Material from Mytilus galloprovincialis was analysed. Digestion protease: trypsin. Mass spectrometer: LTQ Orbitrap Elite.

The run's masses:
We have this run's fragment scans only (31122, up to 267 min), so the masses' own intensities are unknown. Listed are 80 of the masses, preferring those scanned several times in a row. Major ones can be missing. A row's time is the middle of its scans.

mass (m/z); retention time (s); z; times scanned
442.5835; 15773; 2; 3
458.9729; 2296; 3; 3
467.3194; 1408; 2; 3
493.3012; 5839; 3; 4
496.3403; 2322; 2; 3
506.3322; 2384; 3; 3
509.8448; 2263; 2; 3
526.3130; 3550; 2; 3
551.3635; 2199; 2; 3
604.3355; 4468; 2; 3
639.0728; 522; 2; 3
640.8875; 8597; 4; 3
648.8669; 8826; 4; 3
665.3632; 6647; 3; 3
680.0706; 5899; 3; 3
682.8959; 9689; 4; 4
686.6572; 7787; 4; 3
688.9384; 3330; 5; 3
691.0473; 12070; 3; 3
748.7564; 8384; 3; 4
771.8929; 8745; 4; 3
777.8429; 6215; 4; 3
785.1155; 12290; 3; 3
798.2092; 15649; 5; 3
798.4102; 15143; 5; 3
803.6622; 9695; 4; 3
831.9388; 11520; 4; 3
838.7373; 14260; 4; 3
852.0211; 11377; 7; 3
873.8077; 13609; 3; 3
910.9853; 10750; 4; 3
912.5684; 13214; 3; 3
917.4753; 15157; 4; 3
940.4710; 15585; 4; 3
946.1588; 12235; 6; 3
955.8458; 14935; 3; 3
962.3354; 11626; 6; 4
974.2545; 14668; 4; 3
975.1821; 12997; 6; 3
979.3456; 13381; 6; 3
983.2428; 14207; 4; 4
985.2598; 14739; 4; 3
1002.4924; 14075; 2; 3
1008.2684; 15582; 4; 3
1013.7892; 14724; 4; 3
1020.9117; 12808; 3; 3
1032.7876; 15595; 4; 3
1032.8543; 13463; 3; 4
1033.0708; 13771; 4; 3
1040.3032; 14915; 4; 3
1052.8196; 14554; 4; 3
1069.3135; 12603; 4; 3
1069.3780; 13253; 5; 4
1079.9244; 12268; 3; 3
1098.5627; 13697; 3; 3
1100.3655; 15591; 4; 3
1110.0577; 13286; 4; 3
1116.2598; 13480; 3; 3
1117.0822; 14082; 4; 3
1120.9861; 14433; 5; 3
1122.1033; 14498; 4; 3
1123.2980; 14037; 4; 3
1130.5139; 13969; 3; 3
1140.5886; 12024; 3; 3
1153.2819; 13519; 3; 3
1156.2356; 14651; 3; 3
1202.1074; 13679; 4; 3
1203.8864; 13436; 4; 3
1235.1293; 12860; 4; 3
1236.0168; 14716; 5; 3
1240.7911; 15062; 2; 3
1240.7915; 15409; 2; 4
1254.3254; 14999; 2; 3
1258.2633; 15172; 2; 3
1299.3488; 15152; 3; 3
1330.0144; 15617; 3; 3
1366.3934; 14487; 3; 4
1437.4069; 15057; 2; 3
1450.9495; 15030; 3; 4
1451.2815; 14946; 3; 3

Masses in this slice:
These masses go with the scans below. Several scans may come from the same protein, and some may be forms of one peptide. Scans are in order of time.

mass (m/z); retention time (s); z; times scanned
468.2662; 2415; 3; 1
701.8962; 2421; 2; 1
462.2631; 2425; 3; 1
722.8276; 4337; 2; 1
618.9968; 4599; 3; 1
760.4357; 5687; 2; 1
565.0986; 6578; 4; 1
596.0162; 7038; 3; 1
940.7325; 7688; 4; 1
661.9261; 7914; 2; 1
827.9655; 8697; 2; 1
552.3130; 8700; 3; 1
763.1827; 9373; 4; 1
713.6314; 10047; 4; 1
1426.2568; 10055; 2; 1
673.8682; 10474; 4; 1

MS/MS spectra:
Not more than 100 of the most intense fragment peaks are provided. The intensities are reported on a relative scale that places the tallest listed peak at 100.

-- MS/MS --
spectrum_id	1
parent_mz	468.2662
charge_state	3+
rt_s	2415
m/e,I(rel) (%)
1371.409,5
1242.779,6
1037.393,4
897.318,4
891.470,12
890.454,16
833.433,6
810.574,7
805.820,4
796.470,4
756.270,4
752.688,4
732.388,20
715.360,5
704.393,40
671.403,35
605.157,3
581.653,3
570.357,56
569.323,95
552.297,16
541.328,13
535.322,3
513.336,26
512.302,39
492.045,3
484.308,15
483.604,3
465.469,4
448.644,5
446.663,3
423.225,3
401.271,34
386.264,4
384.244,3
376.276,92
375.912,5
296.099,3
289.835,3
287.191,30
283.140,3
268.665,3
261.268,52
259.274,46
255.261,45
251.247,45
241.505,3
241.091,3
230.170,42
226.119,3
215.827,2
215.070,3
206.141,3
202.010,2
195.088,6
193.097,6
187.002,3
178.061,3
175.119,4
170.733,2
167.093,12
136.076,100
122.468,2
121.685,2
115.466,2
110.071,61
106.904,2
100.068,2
Fragment matches: immonium H (110.071) | immonium Y (136.076) | internal GH-CO (167.093) | internal GH (195.088) | internal PQ (226.119) | whole tag (230.170) | internal PQG (283.140) | b1 (287.191) | y1 (376.276) | b2 (384.244) | a3 (484.308) | b3 (512.302) | y2 (513.336) | a4 (541.328) | b4-NH3 (552.297) | b4 (569.323) | y3 (570.357) | y4 (671.403) | a5 (704.393) | b5-NH3 (715.360) | b5 (732.388) | b6 (833.433) | b7 (890.454)
Peptide: (+229.16)-GPQGYTGHK(+229.16)
Chance of being right: 0.99

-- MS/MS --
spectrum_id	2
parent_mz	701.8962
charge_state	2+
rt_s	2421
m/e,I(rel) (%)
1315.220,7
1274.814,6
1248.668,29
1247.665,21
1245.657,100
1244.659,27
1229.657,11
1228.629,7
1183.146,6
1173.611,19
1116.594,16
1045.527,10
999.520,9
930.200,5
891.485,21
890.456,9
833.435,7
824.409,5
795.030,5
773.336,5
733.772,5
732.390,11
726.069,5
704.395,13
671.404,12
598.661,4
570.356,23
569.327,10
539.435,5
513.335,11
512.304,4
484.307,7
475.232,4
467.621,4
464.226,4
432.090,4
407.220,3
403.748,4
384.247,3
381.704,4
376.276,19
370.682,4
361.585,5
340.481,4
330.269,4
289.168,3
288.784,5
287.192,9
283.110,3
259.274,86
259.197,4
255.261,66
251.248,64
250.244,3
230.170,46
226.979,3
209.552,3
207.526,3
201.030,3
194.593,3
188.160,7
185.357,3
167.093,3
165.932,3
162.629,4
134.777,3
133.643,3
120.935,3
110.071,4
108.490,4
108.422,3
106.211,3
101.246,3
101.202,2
The same neutral mass as scan 1, at another charge and at about the same time. Shared peaks include scan 1's b4, b5, b6, b7, y1, y2, y3 and y4.
Fragment matches: immonium H (110.071) | whole tag (230.170) | a1 (259.197) | b1 (287.192) | y1 (376.276) | b2 (384.247) | a3 (484.307) | b3 (512.304) | y2 (513.335) | b4 (569.327) | y3 (570.356) | y4 (671.404) | a5 (704.395) | b5 (732.390) | b6 (833.435) | b7 (890.456) | y6 (891.485) | y8 (1116.594)
Peptide: (+229.16)-GPQGYTGHK(+229.16)
Chance of being right: 0.99

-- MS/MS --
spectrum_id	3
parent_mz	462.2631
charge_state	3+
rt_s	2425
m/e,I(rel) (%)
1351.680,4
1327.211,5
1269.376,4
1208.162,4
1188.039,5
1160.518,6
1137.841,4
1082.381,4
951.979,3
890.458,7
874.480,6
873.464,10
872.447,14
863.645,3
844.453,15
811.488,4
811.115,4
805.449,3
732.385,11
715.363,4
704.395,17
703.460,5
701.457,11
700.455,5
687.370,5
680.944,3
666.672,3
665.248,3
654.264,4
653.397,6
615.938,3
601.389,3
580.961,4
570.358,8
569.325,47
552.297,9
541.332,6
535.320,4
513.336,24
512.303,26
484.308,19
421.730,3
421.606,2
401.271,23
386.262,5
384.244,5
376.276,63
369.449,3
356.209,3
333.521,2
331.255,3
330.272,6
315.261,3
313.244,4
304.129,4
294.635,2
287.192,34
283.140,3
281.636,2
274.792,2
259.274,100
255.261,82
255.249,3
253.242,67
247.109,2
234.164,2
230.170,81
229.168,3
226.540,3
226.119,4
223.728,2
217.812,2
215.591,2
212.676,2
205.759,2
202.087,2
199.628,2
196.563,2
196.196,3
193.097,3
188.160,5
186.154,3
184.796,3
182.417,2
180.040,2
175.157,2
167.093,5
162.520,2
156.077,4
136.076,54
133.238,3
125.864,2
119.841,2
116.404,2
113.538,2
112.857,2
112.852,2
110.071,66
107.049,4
Relative to scan 1, the neutral mass is about 18.01 Da lighter. Recurring here: that scan's b1, b2, b3, b4, b5, y1, y2 and y3. Moved by the same mass: scan 1's b7 to 872.447, y4 to 653.397.
Fragment matches: immonium H (110.071) | immonium Y (136.076) | whole tag (230.170) | internal PQG (283.140) | b1 (287.192) | internal GYT(-18.01) (304.129) | y1 (376.276) | b2 (384.244) | a3 (484.308) | b3 (512.303) | y2 (513.336) | a4 (541.332) | b4-NH3 (552.297) | b4 (569.325) | y3 (570.358) | y4 (653.397) | a5 (704.395) | b5-NH3 (715.363) | b5 (732.385) | a7 (844.453) | b7 (872.447)
Peptide: (+229.16)-GPQGYT(-18.01)GHK(+229.16)
Chance of being right: 0.90

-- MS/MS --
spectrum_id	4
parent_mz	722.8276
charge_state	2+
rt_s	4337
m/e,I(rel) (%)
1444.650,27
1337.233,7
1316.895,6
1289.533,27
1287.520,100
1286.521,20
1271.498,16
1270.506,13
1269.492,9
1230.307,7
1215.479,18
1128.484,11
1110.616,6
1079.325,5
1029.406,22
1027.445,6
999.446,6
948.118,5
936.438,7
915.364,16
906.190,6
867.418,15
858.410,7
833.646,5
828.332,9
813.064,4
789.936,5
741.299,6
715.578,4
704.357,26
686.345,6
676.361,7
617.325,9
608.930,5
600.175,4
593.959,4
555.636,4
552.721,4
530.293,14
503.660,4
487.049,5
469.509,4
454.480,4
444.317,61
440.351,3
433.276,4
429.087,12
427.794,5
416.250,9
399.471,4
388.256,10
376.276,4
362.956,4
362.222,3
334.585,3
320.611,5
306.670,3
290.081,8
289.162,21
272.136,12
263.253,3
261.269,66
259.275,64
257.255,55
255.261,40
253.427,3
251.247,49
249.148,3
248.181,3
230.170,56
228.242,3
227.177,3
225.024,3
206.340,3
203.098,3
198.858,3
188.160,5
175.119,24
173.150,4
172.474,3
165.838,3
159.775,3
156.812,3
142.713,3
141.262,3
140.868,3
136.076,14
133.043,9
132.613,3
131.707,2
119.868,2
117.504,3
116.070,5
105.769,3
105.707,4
Fragment matches: immonium C(cam) (133.043) | immonium Y (136.076) | y1 (175.119) | whole tag (230.170) | y2-NH3 (272.136) | y2 (289.162) | a1 (388.256) | b1 (416.250) | b2 (530.293) | b3 (617.325) | a4 (676.361) | b4-H2O (686.345) | b4 (704.357) | y5 (741.299) | y6 (828.332) | b5 (867.418) | y7 (915.364) | b6 (1027.445) | y8 (1029.406) | parent (1444.650)
Peptide: (+229.16)-WNSSYC(+57.02)ENR
Chance of being right: 0.99

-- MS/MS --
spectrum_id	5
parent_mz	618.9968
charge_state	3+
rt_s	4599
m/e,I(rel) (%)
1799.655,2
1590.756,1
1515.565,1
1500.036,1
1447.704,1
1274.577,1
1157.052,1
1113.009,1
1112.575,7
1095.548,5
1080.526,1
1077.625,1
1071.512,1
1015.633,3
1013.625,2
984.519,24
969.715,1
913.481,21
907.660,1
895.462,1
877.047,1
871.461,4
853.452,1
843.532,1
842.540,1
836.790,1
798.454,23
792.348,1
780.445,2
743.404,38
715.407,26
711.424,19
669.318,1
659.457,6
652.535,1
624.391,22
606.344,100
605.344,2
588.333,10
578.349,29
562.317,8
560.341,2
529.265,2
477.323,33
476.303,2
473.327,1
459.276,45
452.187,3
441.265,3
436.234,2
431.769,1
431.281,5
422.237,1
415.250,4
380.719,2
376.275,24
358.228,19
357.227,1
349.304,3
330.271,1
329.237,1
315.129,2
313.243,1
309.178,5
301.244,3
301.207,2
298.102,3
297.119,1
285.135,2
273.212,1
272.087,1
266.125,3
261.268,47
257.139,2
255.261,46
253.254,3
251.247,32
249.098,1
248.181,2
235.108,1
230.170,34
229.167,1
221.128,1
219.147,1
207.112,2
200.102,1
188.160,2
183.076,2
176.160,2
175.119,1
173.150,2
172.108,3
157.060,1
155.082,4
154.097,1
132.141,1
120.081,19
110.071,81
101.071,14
Fragment matches: immonium Q (101.071) | immonium H (110.071) | immonium F (120.081) | internal QA-CO (172.108) | internal QA (200.102) | internal SF-CO (207.112) | whole tag (230.170) | internal SF (235.108) | internal FH-CO (257.139) | internal HQ (266.125) | internal FH (285.135) | internal QAD (315.129) | b1 (358.228) | y1 (376.275) | a2 (431.281) | b5^2 (436.234) | b2-H2O (441.265) | internal HQAD (452.187) | b2 (459.276) | y2 (477.323) | b7^2 (529.265) | a3 (578.349) | b3-H2O (588.333) | b3 (606.344) | y3 (624.391) | y4 (711.424) | a4 (715.407) | b4 (743.404) | y5-H2O (780.445) | y5 (798.454) | b5-H2O (853.452) | b5 (871.461) | y6 (913.481) | y7 (984.519) | y8-NH3 (1095.548) | y8 (1112.575)
Peptide: (+229.16)-QTFHQADSSFTK(+229.16)
Chance of being right: 0.99

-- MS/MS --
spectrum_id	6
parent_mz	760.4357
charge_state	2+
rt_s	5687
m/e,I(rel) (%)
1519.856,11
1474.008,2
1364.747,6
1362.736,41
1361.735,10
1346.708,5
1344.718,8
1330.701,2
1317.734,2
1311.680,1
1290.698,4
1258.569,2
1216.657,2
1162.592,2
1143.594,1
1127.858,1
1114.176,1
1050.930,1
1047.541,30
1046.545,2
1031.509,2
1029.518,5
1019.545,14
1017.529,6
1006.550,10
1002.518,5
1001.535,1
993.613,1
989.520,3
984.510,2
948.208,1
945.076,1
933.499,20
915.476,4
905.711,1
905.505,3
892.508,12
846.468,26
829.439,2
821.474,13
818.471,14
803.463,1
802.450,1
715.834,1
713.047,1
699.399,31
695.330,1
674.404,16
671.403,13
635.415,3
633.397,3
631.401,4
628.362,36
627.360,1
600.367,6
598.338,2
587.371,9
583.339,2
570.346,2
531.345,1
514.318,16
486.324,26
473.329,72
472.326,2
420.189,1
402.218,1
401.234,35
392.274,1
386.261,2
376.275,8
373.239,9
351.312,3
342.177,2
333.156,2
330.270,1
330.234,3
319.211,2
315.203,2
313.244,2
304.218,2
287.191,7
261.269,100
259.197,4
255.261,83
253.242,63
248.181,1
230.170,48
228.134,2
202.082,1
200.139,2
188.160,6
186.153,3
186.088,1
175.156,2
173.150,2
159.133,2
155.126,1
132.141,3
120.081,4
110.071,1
Fragment matches: immonium F (120.081) | internal NA (186.088) | internal NI-CO (200.139) | internal SN (202.082) | internal NI (228.134) | whole tag (230.170) | a1 (259.197) | b1 (287.191) | internal NAF (333.156) | internal NIN (342.177) | a2 (373.239) | y1 (376.275) | b2 (401.234) | internal NAFS (420.189) | y2 (473.329) | a3 (486.324) | b3 (514.318) | y3-NH3 (570.346) | y3 (587.371) | a4 (600.367) | b4 (628.362) | a5 (671.403) | y4 (674.404) | b5 (699.399) | y5-H2O (803.463) | a6 (818.471) | y5 (821.474) | b6-NH3 (829.439) | b6 (846.468) | y6 (892.508) | a7 (905.505) | b7 (933.499) | y7-NH3 (989.520) | y7 (1006.550) | a8 (1019.545) | b8 (1047.541) | y9-NH3 (1216.657) | parent (1519.856)
Peptide: (+229.16)-GNINAFSNPK(+229.16)
Chance of being right: 0.99

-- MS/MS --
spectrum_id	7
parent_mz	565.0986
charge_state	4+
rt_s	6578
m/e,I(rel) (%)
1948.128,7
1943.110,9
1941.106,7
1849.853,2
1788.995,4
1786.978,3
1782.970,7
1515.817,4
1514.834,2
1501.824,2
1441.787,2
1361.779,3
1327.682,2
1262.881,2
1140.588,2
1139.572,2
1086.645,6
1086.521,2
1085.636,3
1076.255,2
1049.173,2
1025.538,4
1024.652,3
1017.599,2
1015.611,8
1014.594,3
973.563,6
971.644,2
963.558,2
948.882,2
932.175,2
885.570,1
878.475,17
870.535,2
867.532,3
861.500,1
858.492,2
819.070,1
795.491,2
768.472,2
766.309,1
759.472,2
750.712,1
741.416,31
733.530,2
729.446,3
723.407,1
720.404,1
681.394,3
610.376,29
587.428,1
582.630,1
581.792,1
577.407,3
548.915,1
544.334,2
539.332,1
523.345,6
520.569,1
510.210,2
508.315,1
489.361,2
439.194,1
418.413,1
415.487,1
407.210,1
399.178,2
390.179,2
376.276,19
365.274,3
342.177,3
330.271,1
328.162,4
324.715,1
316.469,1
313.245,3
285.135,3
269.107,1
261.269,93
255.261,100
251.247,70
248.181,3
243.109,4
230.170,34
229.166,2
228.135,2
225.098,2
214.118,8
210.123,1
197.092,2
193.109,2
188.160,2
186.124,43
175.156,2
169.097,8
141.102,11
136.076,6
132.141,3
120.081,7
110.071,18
Fragment matches: immonium F (120.081) | immonium Y (136.076) | whole tag (230.170) | y1 (376.276) | b5^2 (508.315) | b1 (587.428) | b9^2 (681.394) | y2 (733.530) | b5 (1015.611) | y5 (1024.652) | b6 (1086.645) | b9 (1361.779)
Peptide: (+229.16)-K(+229.16)GIEEAFGAYK(+229.16)K(+229.16)
Chance of being right: 0.90

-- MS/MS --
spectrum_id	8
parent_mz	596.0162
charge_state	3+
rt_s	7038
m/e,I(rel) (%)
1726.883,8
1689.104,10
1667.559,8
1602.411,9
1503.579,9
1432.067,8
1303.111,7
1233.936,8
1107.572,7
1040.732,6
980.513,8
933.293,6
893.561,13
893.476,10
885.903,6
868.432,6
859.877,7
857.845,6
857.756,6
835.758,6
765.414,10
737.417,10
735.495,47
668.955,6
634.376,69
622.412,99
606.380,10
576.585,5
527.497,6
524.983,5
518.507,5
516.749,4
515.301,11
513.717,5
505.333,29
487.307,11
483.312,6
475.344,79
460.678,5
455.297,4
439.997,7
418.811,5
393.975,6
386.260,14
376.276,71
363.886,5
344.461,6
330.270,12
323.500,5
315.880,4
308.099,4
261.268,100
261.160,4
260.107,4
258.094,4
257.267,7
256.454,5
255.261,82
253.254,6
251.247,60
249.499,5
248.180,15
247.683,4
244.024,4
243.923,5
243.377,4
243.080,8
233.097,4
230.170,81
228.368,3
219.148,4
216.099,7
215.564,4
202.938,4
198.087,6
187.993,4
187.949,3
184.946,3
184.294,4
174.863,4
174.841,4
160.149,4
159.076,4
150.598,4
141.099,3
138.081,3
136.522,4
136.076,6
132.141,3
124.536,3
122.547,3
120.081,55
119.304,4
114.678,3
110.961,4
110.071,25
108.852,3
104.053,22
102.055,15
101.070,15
Fragment matches: immonium Q (101.070) | immonium E (102.055) | immonium M (104.053) | immonium F (120.081) | whole tag (230.170) | y1 (376.276) | y2 (475.344) | b2 (505.333) | a3 (606.380) | y3 (622.412) | b3 (634.376) | y4 (735.495) | a4 (737.417) | b4 (765.414) | b5 (893.476) | y6 (893.561) | b6 (980.513)
Peptide: FK(+229.16)EMQSALFVK(+229.16)
Chance of being right: 0.99

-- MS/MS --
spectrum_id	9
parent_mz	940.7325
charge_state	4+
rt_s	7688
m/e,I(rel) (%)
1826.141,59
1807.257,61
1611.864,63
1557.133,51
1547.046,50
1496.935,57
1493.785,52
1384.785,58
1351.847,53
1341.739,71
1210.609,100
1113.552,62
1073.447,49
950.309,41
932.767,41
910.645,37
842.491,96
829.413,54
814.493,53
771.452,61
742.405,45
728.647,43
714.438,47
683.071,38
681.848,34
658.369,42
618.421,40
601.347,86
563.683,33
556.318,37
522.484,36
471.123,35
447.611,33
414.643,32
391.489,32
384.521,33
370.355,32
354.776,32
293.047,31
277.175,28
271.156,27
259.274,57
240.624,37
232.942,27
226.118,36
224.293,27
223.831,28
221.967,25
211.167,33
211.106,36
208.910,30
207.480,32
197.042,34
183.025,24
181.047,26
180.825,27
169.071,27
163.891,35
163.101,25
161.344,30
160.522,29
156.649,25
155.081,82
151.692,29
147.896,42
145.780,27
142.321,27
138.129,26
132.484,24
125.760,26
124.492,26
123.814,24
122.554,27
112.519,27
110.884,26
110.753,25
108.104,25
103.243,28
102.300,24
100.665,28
Fragment matches: y6 (556.318) | b5 (601.347) | b6 (714.438) | b7 (771.452) | a8 (814.493) | y9 (829.413) | b8 (842.491) | y12 (1113.552) | y13 (1210.609)
Peptide: (+229.16)-GAVGSIGAPGAPGPQGPIGHTGYTGYPGVQGDTGAPGVR
Chance of being right: 0.60

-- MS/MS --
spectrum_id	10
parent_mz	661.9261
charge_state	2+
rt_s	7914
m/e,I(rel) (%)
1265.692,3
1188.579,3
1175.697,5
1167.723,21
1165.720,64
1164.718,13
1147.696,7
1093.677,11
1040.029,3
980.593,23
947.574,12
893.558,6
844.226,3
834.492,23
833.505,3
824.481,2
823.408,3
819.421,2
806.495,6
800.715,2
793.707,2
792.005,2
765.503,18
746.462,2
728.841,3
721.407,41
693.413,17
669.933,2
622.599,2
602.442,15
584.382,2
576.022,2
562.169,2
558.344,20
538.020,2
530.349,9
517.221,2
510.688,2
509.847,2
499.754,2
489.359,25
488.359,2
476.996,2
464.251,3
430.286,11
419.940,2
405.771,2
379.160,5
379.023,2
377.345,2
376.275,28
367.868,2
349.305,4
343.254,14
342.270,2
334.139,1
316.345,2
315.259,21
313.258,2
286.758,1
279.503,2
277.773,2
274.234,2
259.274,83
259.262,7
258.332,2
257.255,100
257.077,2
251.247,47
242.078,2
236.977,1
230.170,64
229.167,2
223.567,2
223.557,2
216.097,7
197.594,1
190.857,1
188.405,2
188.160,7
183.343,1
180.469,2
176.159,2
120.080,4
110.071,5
Fragment matches: whole tag (230.170) | a1 (315.259) | b1 (343.254) | y1 (376.275) | internal SQY (379.160) | b2 (430.286) | y2 (489.359) | a3 (530.349) | b3 (558.344) | y3 (602.442) | a4 (693.413) | b4 (721.407) | y4 (765.503) | a5 (806.495) | b5 (834.492) | y5 (893.558) | b6 (947.574) | y6 (980.593)
Peptide: (+229.16)-LSQYIIK(+229.16)
Chance of being right: 0.90

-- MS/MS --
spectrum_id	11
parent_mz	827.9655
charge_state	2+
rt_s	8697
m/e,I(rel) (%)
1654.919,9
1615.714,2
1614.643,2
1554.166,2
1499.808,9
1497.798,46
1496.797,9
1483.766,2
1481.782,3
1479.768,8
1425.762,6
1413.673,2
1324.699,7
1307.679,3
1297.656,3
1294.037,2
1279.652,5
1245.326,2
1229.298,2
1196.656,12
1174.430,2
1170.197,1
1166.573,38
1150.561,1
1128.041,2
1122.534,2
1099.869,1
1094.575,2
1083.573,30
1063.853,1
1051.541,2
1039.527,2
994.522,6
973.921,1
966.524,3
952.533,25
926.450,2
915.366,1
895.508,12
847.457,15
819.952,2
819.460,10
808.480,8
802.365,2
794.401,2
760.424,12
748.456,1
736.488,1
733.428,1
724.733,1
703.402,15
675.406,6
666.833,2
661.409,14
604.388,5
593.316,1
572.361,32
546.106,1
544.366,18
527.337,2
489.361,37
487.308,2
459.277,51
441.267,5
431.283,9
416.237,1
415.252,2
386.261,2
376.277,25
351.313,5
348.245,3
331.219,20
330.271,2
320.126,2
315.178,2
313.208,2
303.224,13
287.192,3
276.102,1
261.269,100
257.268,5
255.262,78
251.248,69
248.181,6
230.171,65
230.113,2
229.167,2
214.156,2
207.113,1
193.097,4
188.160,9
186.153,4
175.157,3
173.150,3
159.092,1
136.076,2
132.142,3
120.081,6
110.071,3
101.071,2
Fragment matches: immonium Q (101.071) | immonium F (120.081) | whole tag (230.171) | internal MGS (276.102) | a1 (303.224) | internal FGD (320.126) | b1 (331.219) | y1 (376.277) | a2 (431.283) | b2-H2O (441.267) | b2 (459.277) | y2 (489.361) | a3 (544.366) | b3 (572.361) | y3 (604.388) | y4 (661.409) | a4 (675.406) | b4 (703.402) | b5 (760.424) | y5 (808.480) | parent-NH3^2 (819.460) | b6 (847.457) | y6 (895.508) | y7 (952.533) | a7 (966.524) | b7 (994.522) | b8 (1051.541) | y8 (1083.573) | b9 (1166.573) | y9 (1196.656) | b10 (1279.652) | y10-NH3 (1307.679) | parent (1654.919)
Peptide: (+229.16)-TQIMGSFGDLK(+229.16)
Chance of being right: 0.99

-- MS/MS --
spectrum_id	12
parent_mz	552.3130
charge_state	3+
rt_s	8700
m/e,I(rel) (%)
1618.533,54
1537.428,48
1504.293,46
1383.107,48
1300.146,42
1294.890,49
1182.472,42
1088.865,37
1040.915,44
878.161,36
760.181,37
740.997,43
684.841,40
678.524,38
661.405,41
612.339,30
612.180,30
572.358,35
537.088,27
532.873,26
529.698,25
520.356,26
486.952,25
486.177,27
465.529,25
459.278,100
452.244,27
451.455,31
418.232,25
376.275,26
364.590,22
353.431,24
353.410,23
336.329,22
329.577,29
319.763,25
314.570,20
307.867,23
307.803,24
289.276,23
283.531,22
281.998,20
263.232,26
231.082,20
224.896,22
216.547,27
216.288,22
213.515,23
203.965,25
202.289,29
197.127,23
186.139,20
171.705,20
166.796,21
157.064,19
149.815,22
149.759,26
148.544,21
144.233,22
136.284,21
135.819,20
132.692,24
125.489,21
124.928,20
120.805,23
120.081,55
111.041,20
Same neutral mass as scan 11, in a different charge state and at about the same time. The peaks in common include scan 11's b2, b3, y1 and y4.
Fragment matches: immonium F (120.081) | y1 (376.275) | b2 (459.278) | b3 (572.358) | y4 (661.405)
Peptide: (+229.16)-TQIMGSFGDLK(+229.16)
Chance of being right: 0.90

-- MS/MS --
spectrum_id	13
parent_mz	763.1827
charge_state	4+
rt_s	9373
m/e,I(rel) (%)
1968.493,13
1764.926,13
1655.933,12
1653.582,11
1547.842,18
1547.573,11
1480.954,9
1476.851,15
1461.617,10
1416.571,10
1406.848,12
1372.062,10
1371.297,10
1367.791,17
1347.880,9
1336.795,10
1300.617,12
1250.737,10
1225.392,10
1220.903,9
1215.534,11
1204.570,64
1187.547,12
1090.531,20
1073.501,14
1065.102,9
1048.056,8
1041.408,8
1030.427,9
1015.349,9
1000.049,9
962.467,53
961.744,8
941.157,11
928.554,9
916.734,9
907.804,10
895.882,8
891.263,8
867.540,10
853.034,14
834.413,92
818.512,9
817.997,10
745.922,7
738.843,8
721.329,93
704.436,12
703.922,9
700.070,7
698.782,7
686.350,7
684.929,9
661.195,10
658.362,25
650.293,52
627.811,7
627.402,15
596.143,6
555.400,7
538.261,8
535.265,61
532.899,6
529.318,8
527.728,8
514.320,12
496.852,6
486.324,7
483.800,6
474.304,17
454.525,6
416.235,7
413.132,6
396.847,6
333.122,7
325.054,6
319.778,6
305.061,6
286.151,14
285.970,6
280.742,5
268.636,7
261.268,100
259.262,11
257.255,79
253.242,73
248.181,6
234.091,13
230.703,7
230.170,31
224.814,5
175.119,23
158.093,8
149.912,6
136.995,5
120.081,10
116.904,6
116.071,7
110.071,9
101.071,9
Fragment matches: immonium Q (101.071) | immonium F (120.081) | y1-NH3 (158.093) | y1 (175.119) | whole tag (230.170) | y2-NH3 (286.151) | y4 (535.265) | y5 (650.293) | y6 (721.329) | y7 (834.413) | y8 (962.467) | y9-NH3 (1073.501) | y9 (1090.531) | y10-NH3 (1187.547) | y10 (1204.570) | b6 (1406.848)
Peptide: (+229.16)-K(+229.16)K(+229.16)AEFDINVLNQQLADMTQR
Chance of being right: 0.90

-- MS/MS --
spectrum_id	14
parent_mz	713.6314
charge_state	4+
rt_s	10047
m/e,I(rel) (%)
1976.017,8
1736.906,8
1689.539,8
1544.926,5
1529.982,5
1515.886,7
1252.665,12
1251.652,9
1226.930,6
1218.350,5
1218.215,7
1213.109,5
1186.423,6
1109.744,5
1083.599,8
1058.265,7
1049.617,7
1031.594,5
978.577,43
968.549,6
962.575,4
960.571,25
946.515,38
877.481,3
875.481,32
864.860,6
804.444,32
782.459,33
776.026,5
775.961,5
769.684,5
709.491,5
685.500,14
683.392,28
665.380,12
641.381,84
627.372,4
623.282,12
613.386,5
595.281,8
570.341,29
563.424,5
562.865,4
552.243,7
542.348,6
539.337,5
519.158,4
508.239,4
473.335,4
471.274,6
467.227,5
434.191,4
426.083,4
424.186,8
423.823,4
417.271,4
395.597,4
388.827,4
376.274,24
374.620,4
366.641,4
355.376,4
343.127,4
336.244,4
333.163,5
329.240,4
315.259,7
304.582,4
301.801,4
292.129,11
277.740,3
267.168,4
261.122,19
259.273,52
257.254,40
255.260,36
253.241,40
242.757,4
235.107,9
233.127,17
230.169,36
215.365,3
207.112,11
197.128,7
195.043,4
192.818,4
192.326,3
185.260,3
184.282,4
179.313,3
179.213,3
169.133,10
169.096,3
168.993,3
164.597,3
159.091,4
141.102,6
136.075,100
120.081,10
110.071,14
Fragment matches: immonium Y (136.075) | internal AP-CO (141.102) | internal AP (169.096) | internal PV-CO (169.133) | internal PV (197.128) | internal AY-CO (207.112) | whole tag (230.169) | internal PY-CO (233.127) | internal AY (235.107) | internal PY (261.122) | internal YQ (292.129) | y1 (376.274) | internal PYY (424.186) | b3 (471.274) | y2 (539.337) | a4 (542.348) | internal PYYQ (552.243) | b4 (570.341) | a5 (613.386) | internal PYYQA (623.282) | b5 (641.381) | y4-H2O (665.380) | y4 (683.392) | y5 (782.459) | b6 (804.444) | b7 (875.481) | b8 (946.515) | y7-H2O (960.571) | y7 (978.577) | y8 (1049.617) | b11 (1251.652) | b11+i (1252.665)
Peptide: (+229.16)-GPSVAYAAYAAPYYQAPVVGSYK(+229.16)
Chance of being right: 0.99

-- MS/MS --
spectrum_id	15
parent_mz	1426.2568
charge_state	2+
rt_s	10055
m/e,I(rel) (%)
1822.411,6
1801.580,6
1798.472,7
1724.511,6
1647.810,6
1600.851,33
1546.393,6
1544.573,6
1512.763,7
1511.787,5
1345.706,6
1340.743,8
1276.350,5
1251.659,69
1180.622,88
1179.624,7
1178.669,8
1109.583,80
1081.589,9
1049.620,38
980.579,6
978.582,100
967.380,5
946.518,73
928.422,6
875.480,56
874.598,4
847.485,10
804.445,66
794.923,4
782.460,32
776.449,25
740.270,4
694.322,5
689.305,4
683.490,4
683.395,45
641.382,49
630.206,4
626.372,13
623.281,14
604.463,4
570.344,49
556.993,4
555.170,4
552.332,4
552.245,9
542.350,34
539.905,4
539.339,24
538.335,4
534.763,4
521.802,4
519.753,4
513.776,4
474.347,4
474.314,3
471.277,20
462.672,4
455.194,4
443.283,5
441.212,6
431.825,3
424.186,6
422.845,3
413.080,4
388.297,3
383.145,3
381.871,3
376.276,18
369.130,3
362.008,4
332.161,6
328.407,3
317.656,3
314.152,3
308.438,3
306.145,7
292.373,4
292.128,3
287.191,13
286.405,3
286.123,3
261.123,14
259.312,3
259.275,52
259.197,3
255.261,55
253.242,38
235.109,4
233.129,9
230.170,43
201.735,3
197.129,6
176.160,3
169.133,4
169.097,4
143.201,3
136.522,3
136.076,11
Same neutral mass as scan 14, at another charge and at about the same time. Shared peaks include scan 14's b8, b11, y1, y2, y4, y5, y7 and y8.
Fragment matches: immonium Y (136.076) | internal AP (169.097) | internal PV-CO (169.133) | internal PV (197.129) | whole tag (230.170) | internal PY-CO (233.129) | internal AY (235.109) | a1 (259.197) | internal PY (261.123) | b1 (287.191) | internal YQ (292.128) | internal AYA (306.145) | internal APY (332.161) | y1 (376.276) | internal PYY (424.186) | a3 (443.283) | internal YYQ (455.194) | b3 (471.277) | y2 (539.339) | a4 (542.350) | internal PYYQ (552.245) | b4-H2O (552.332) | b4 (570.344) | internal PYYQA (623.281) | y3 (626.372) | b5 (641.382) | y4 (683.395) | a6 (776.449) | y5 (782.460) | b6 (804.445) | a7 (847.485) | b7 (875.480) | b8 (946.518) | y7 (978.582) | y8 (1049.620) | a9 (1081.589) | b9 (1109.583) | b10 (1180.622) | b11 (1251.659) | y10 (1340.743) | y12 (1600.851)
Peptide: (+229.16)-GPSVAYAAYAAPYYQAPVVGSYK(+229.16)
Chance of being right: 0.99

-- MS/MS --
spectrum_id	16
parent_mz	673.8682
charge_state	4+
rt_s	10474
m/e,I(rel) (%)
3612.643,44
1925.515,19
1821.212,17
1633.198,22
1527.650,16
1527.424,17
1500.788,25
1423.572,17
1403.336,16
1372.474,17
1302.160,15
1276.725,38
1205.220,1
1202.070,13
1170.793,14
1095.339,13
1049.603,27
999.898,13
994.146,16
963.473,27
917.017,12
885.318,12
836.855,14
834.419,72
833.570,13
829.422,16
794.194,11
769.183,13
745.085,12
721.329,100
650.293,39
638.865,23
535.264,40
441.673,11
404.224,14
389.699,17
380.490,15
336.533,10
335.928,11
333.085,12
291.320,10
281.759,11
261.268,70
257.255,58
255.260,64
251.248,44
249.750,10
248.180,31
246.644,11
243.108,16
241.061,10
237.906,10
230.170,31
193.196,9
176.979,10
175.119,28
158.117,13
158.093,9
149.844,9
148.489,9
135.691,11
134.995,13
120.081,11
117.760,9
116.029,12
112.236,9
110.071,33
Against scan 13, this peptide measures about 357.26 Da lighter. Recurring here: that scan's y1, y4, y5, y6 and y7. Moved by the same mass: scan 13's b6 to 1049.603 (b5 here).
Fragment matches: immonium F (120.081) | y1-NH3 (158.093) | y1 (175.119) | whole tag (230.170) | y3 (404.224) | y4 (535.264) | b7^2 (638.865) | y5 (650.293) | y6 (721.329) | y7 (834.419) | b5 (1049.603) | b7 (1276.725)
Peptide: (+229.16)-K(+229.16)AEFDINVLNQQLADMTQR
Chance of being right: 0.90

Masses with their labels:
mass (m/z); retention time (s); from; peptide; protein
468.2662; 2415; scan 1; (+229.16)-GPQGYTGHK(+229.16); Uncharacterized protein (A0A8B6EZW5)
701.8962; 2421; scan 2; (+229.16)-GPQGYTGHK(+229.16); Uncharacterized protein (A0A8B6EZW5)
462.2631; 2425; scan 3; (+229.16)-GPQGYT(-18.01)GHK(+229.16); Uncharacterized protein (A0A8B6EZW5)
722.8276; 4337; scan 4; (+229.16)-WNSSYC(+57.02)ENR; IF rod domain-containing protein (A0A8B6FYZ0)
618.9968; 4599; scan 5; (+229.16)-QTFHQADSSFTK(+229.16); IF rod domain-containing protein (A0A8B6FYZ0)
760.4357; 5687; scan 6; (+229.16)-GNINAFSNPK(+229.16); IF rod domain-containing protein (A0A8B6FYZ0)
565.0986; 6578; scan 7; (+229.16)-K(+229.16)GIEEAFGAYK(+229.16)K(+229.16); IF rod domain-containing protein (A0A8B6FYZ0)
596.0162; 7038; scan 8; FK(+229.16)EMQSALFVK(+229.16); IF rod domain-containing protein (A0A8B6FYZ0)
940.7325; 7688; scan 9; (+229.16)-GAVGSIGAPGAPGPQGPIGHTGYTGYPGVQGDTGAPGVR (uncertain); Uncharacterized protein (A0A8B6EZW5), if the peptide is right
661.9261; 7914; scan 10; (+229.16)-LSQYIIK(+229.16); IF rod domain-containing protein (A0A8B6FYZ0)
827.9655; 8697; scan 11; (+229.16)-TQIMGSFGDLK(+229.16); IF rod domain-containing protein (A0A8B6FYZ0)
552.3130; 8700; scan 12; (+229.16)-TQIMGSFGDLK(+229.16); IF rod domain-containing protein (A0A8B6FYZ0)
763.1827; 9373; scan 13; (+229.16)-K(+229.16)K(+229.16)AEFDINVLNQQLADMTQR; IF rod domain-containing protein (A0A8B6FYZ0)
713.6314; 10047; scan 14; (+229.16)-GPSVAYAAYAAPYYQAPVVGSYK(+229.16); Uncharacterized protein (A0A8B6EZW5)
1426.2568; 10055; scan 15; (+229.16)-GPSVAYAAYAAPYYQAPVVGSYK(+229.16); Uncharacterized protein (A0A8B6EZW5)
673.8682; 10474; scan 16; (+229.16)-K(+229.16)AEFDINVLNQQLADMTQR; IF rod domain-containing protein (A0A8B6FYZ0)

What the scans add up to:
- Scans 1, 2, 3, 14 and 15: 2 peptides of Uncharacterized protein (MGAL_10B003274, A0A8B6EZW5). These scans cover residues 99-107 and 258-280 of its 288 residues. Scan 9 may belong here too.
- Scans 4, 5, 6, 7, 8, 10, 11, 12, 13 and 16: 9 peptides of IF rod domain-containing protein (MGAL_10B045472, A0A8B6FYZ0). These scans cover residues 4-12, 39-48, 113-119, 262-292, 369-379, 421-431 and 475-486 of its 519 residues.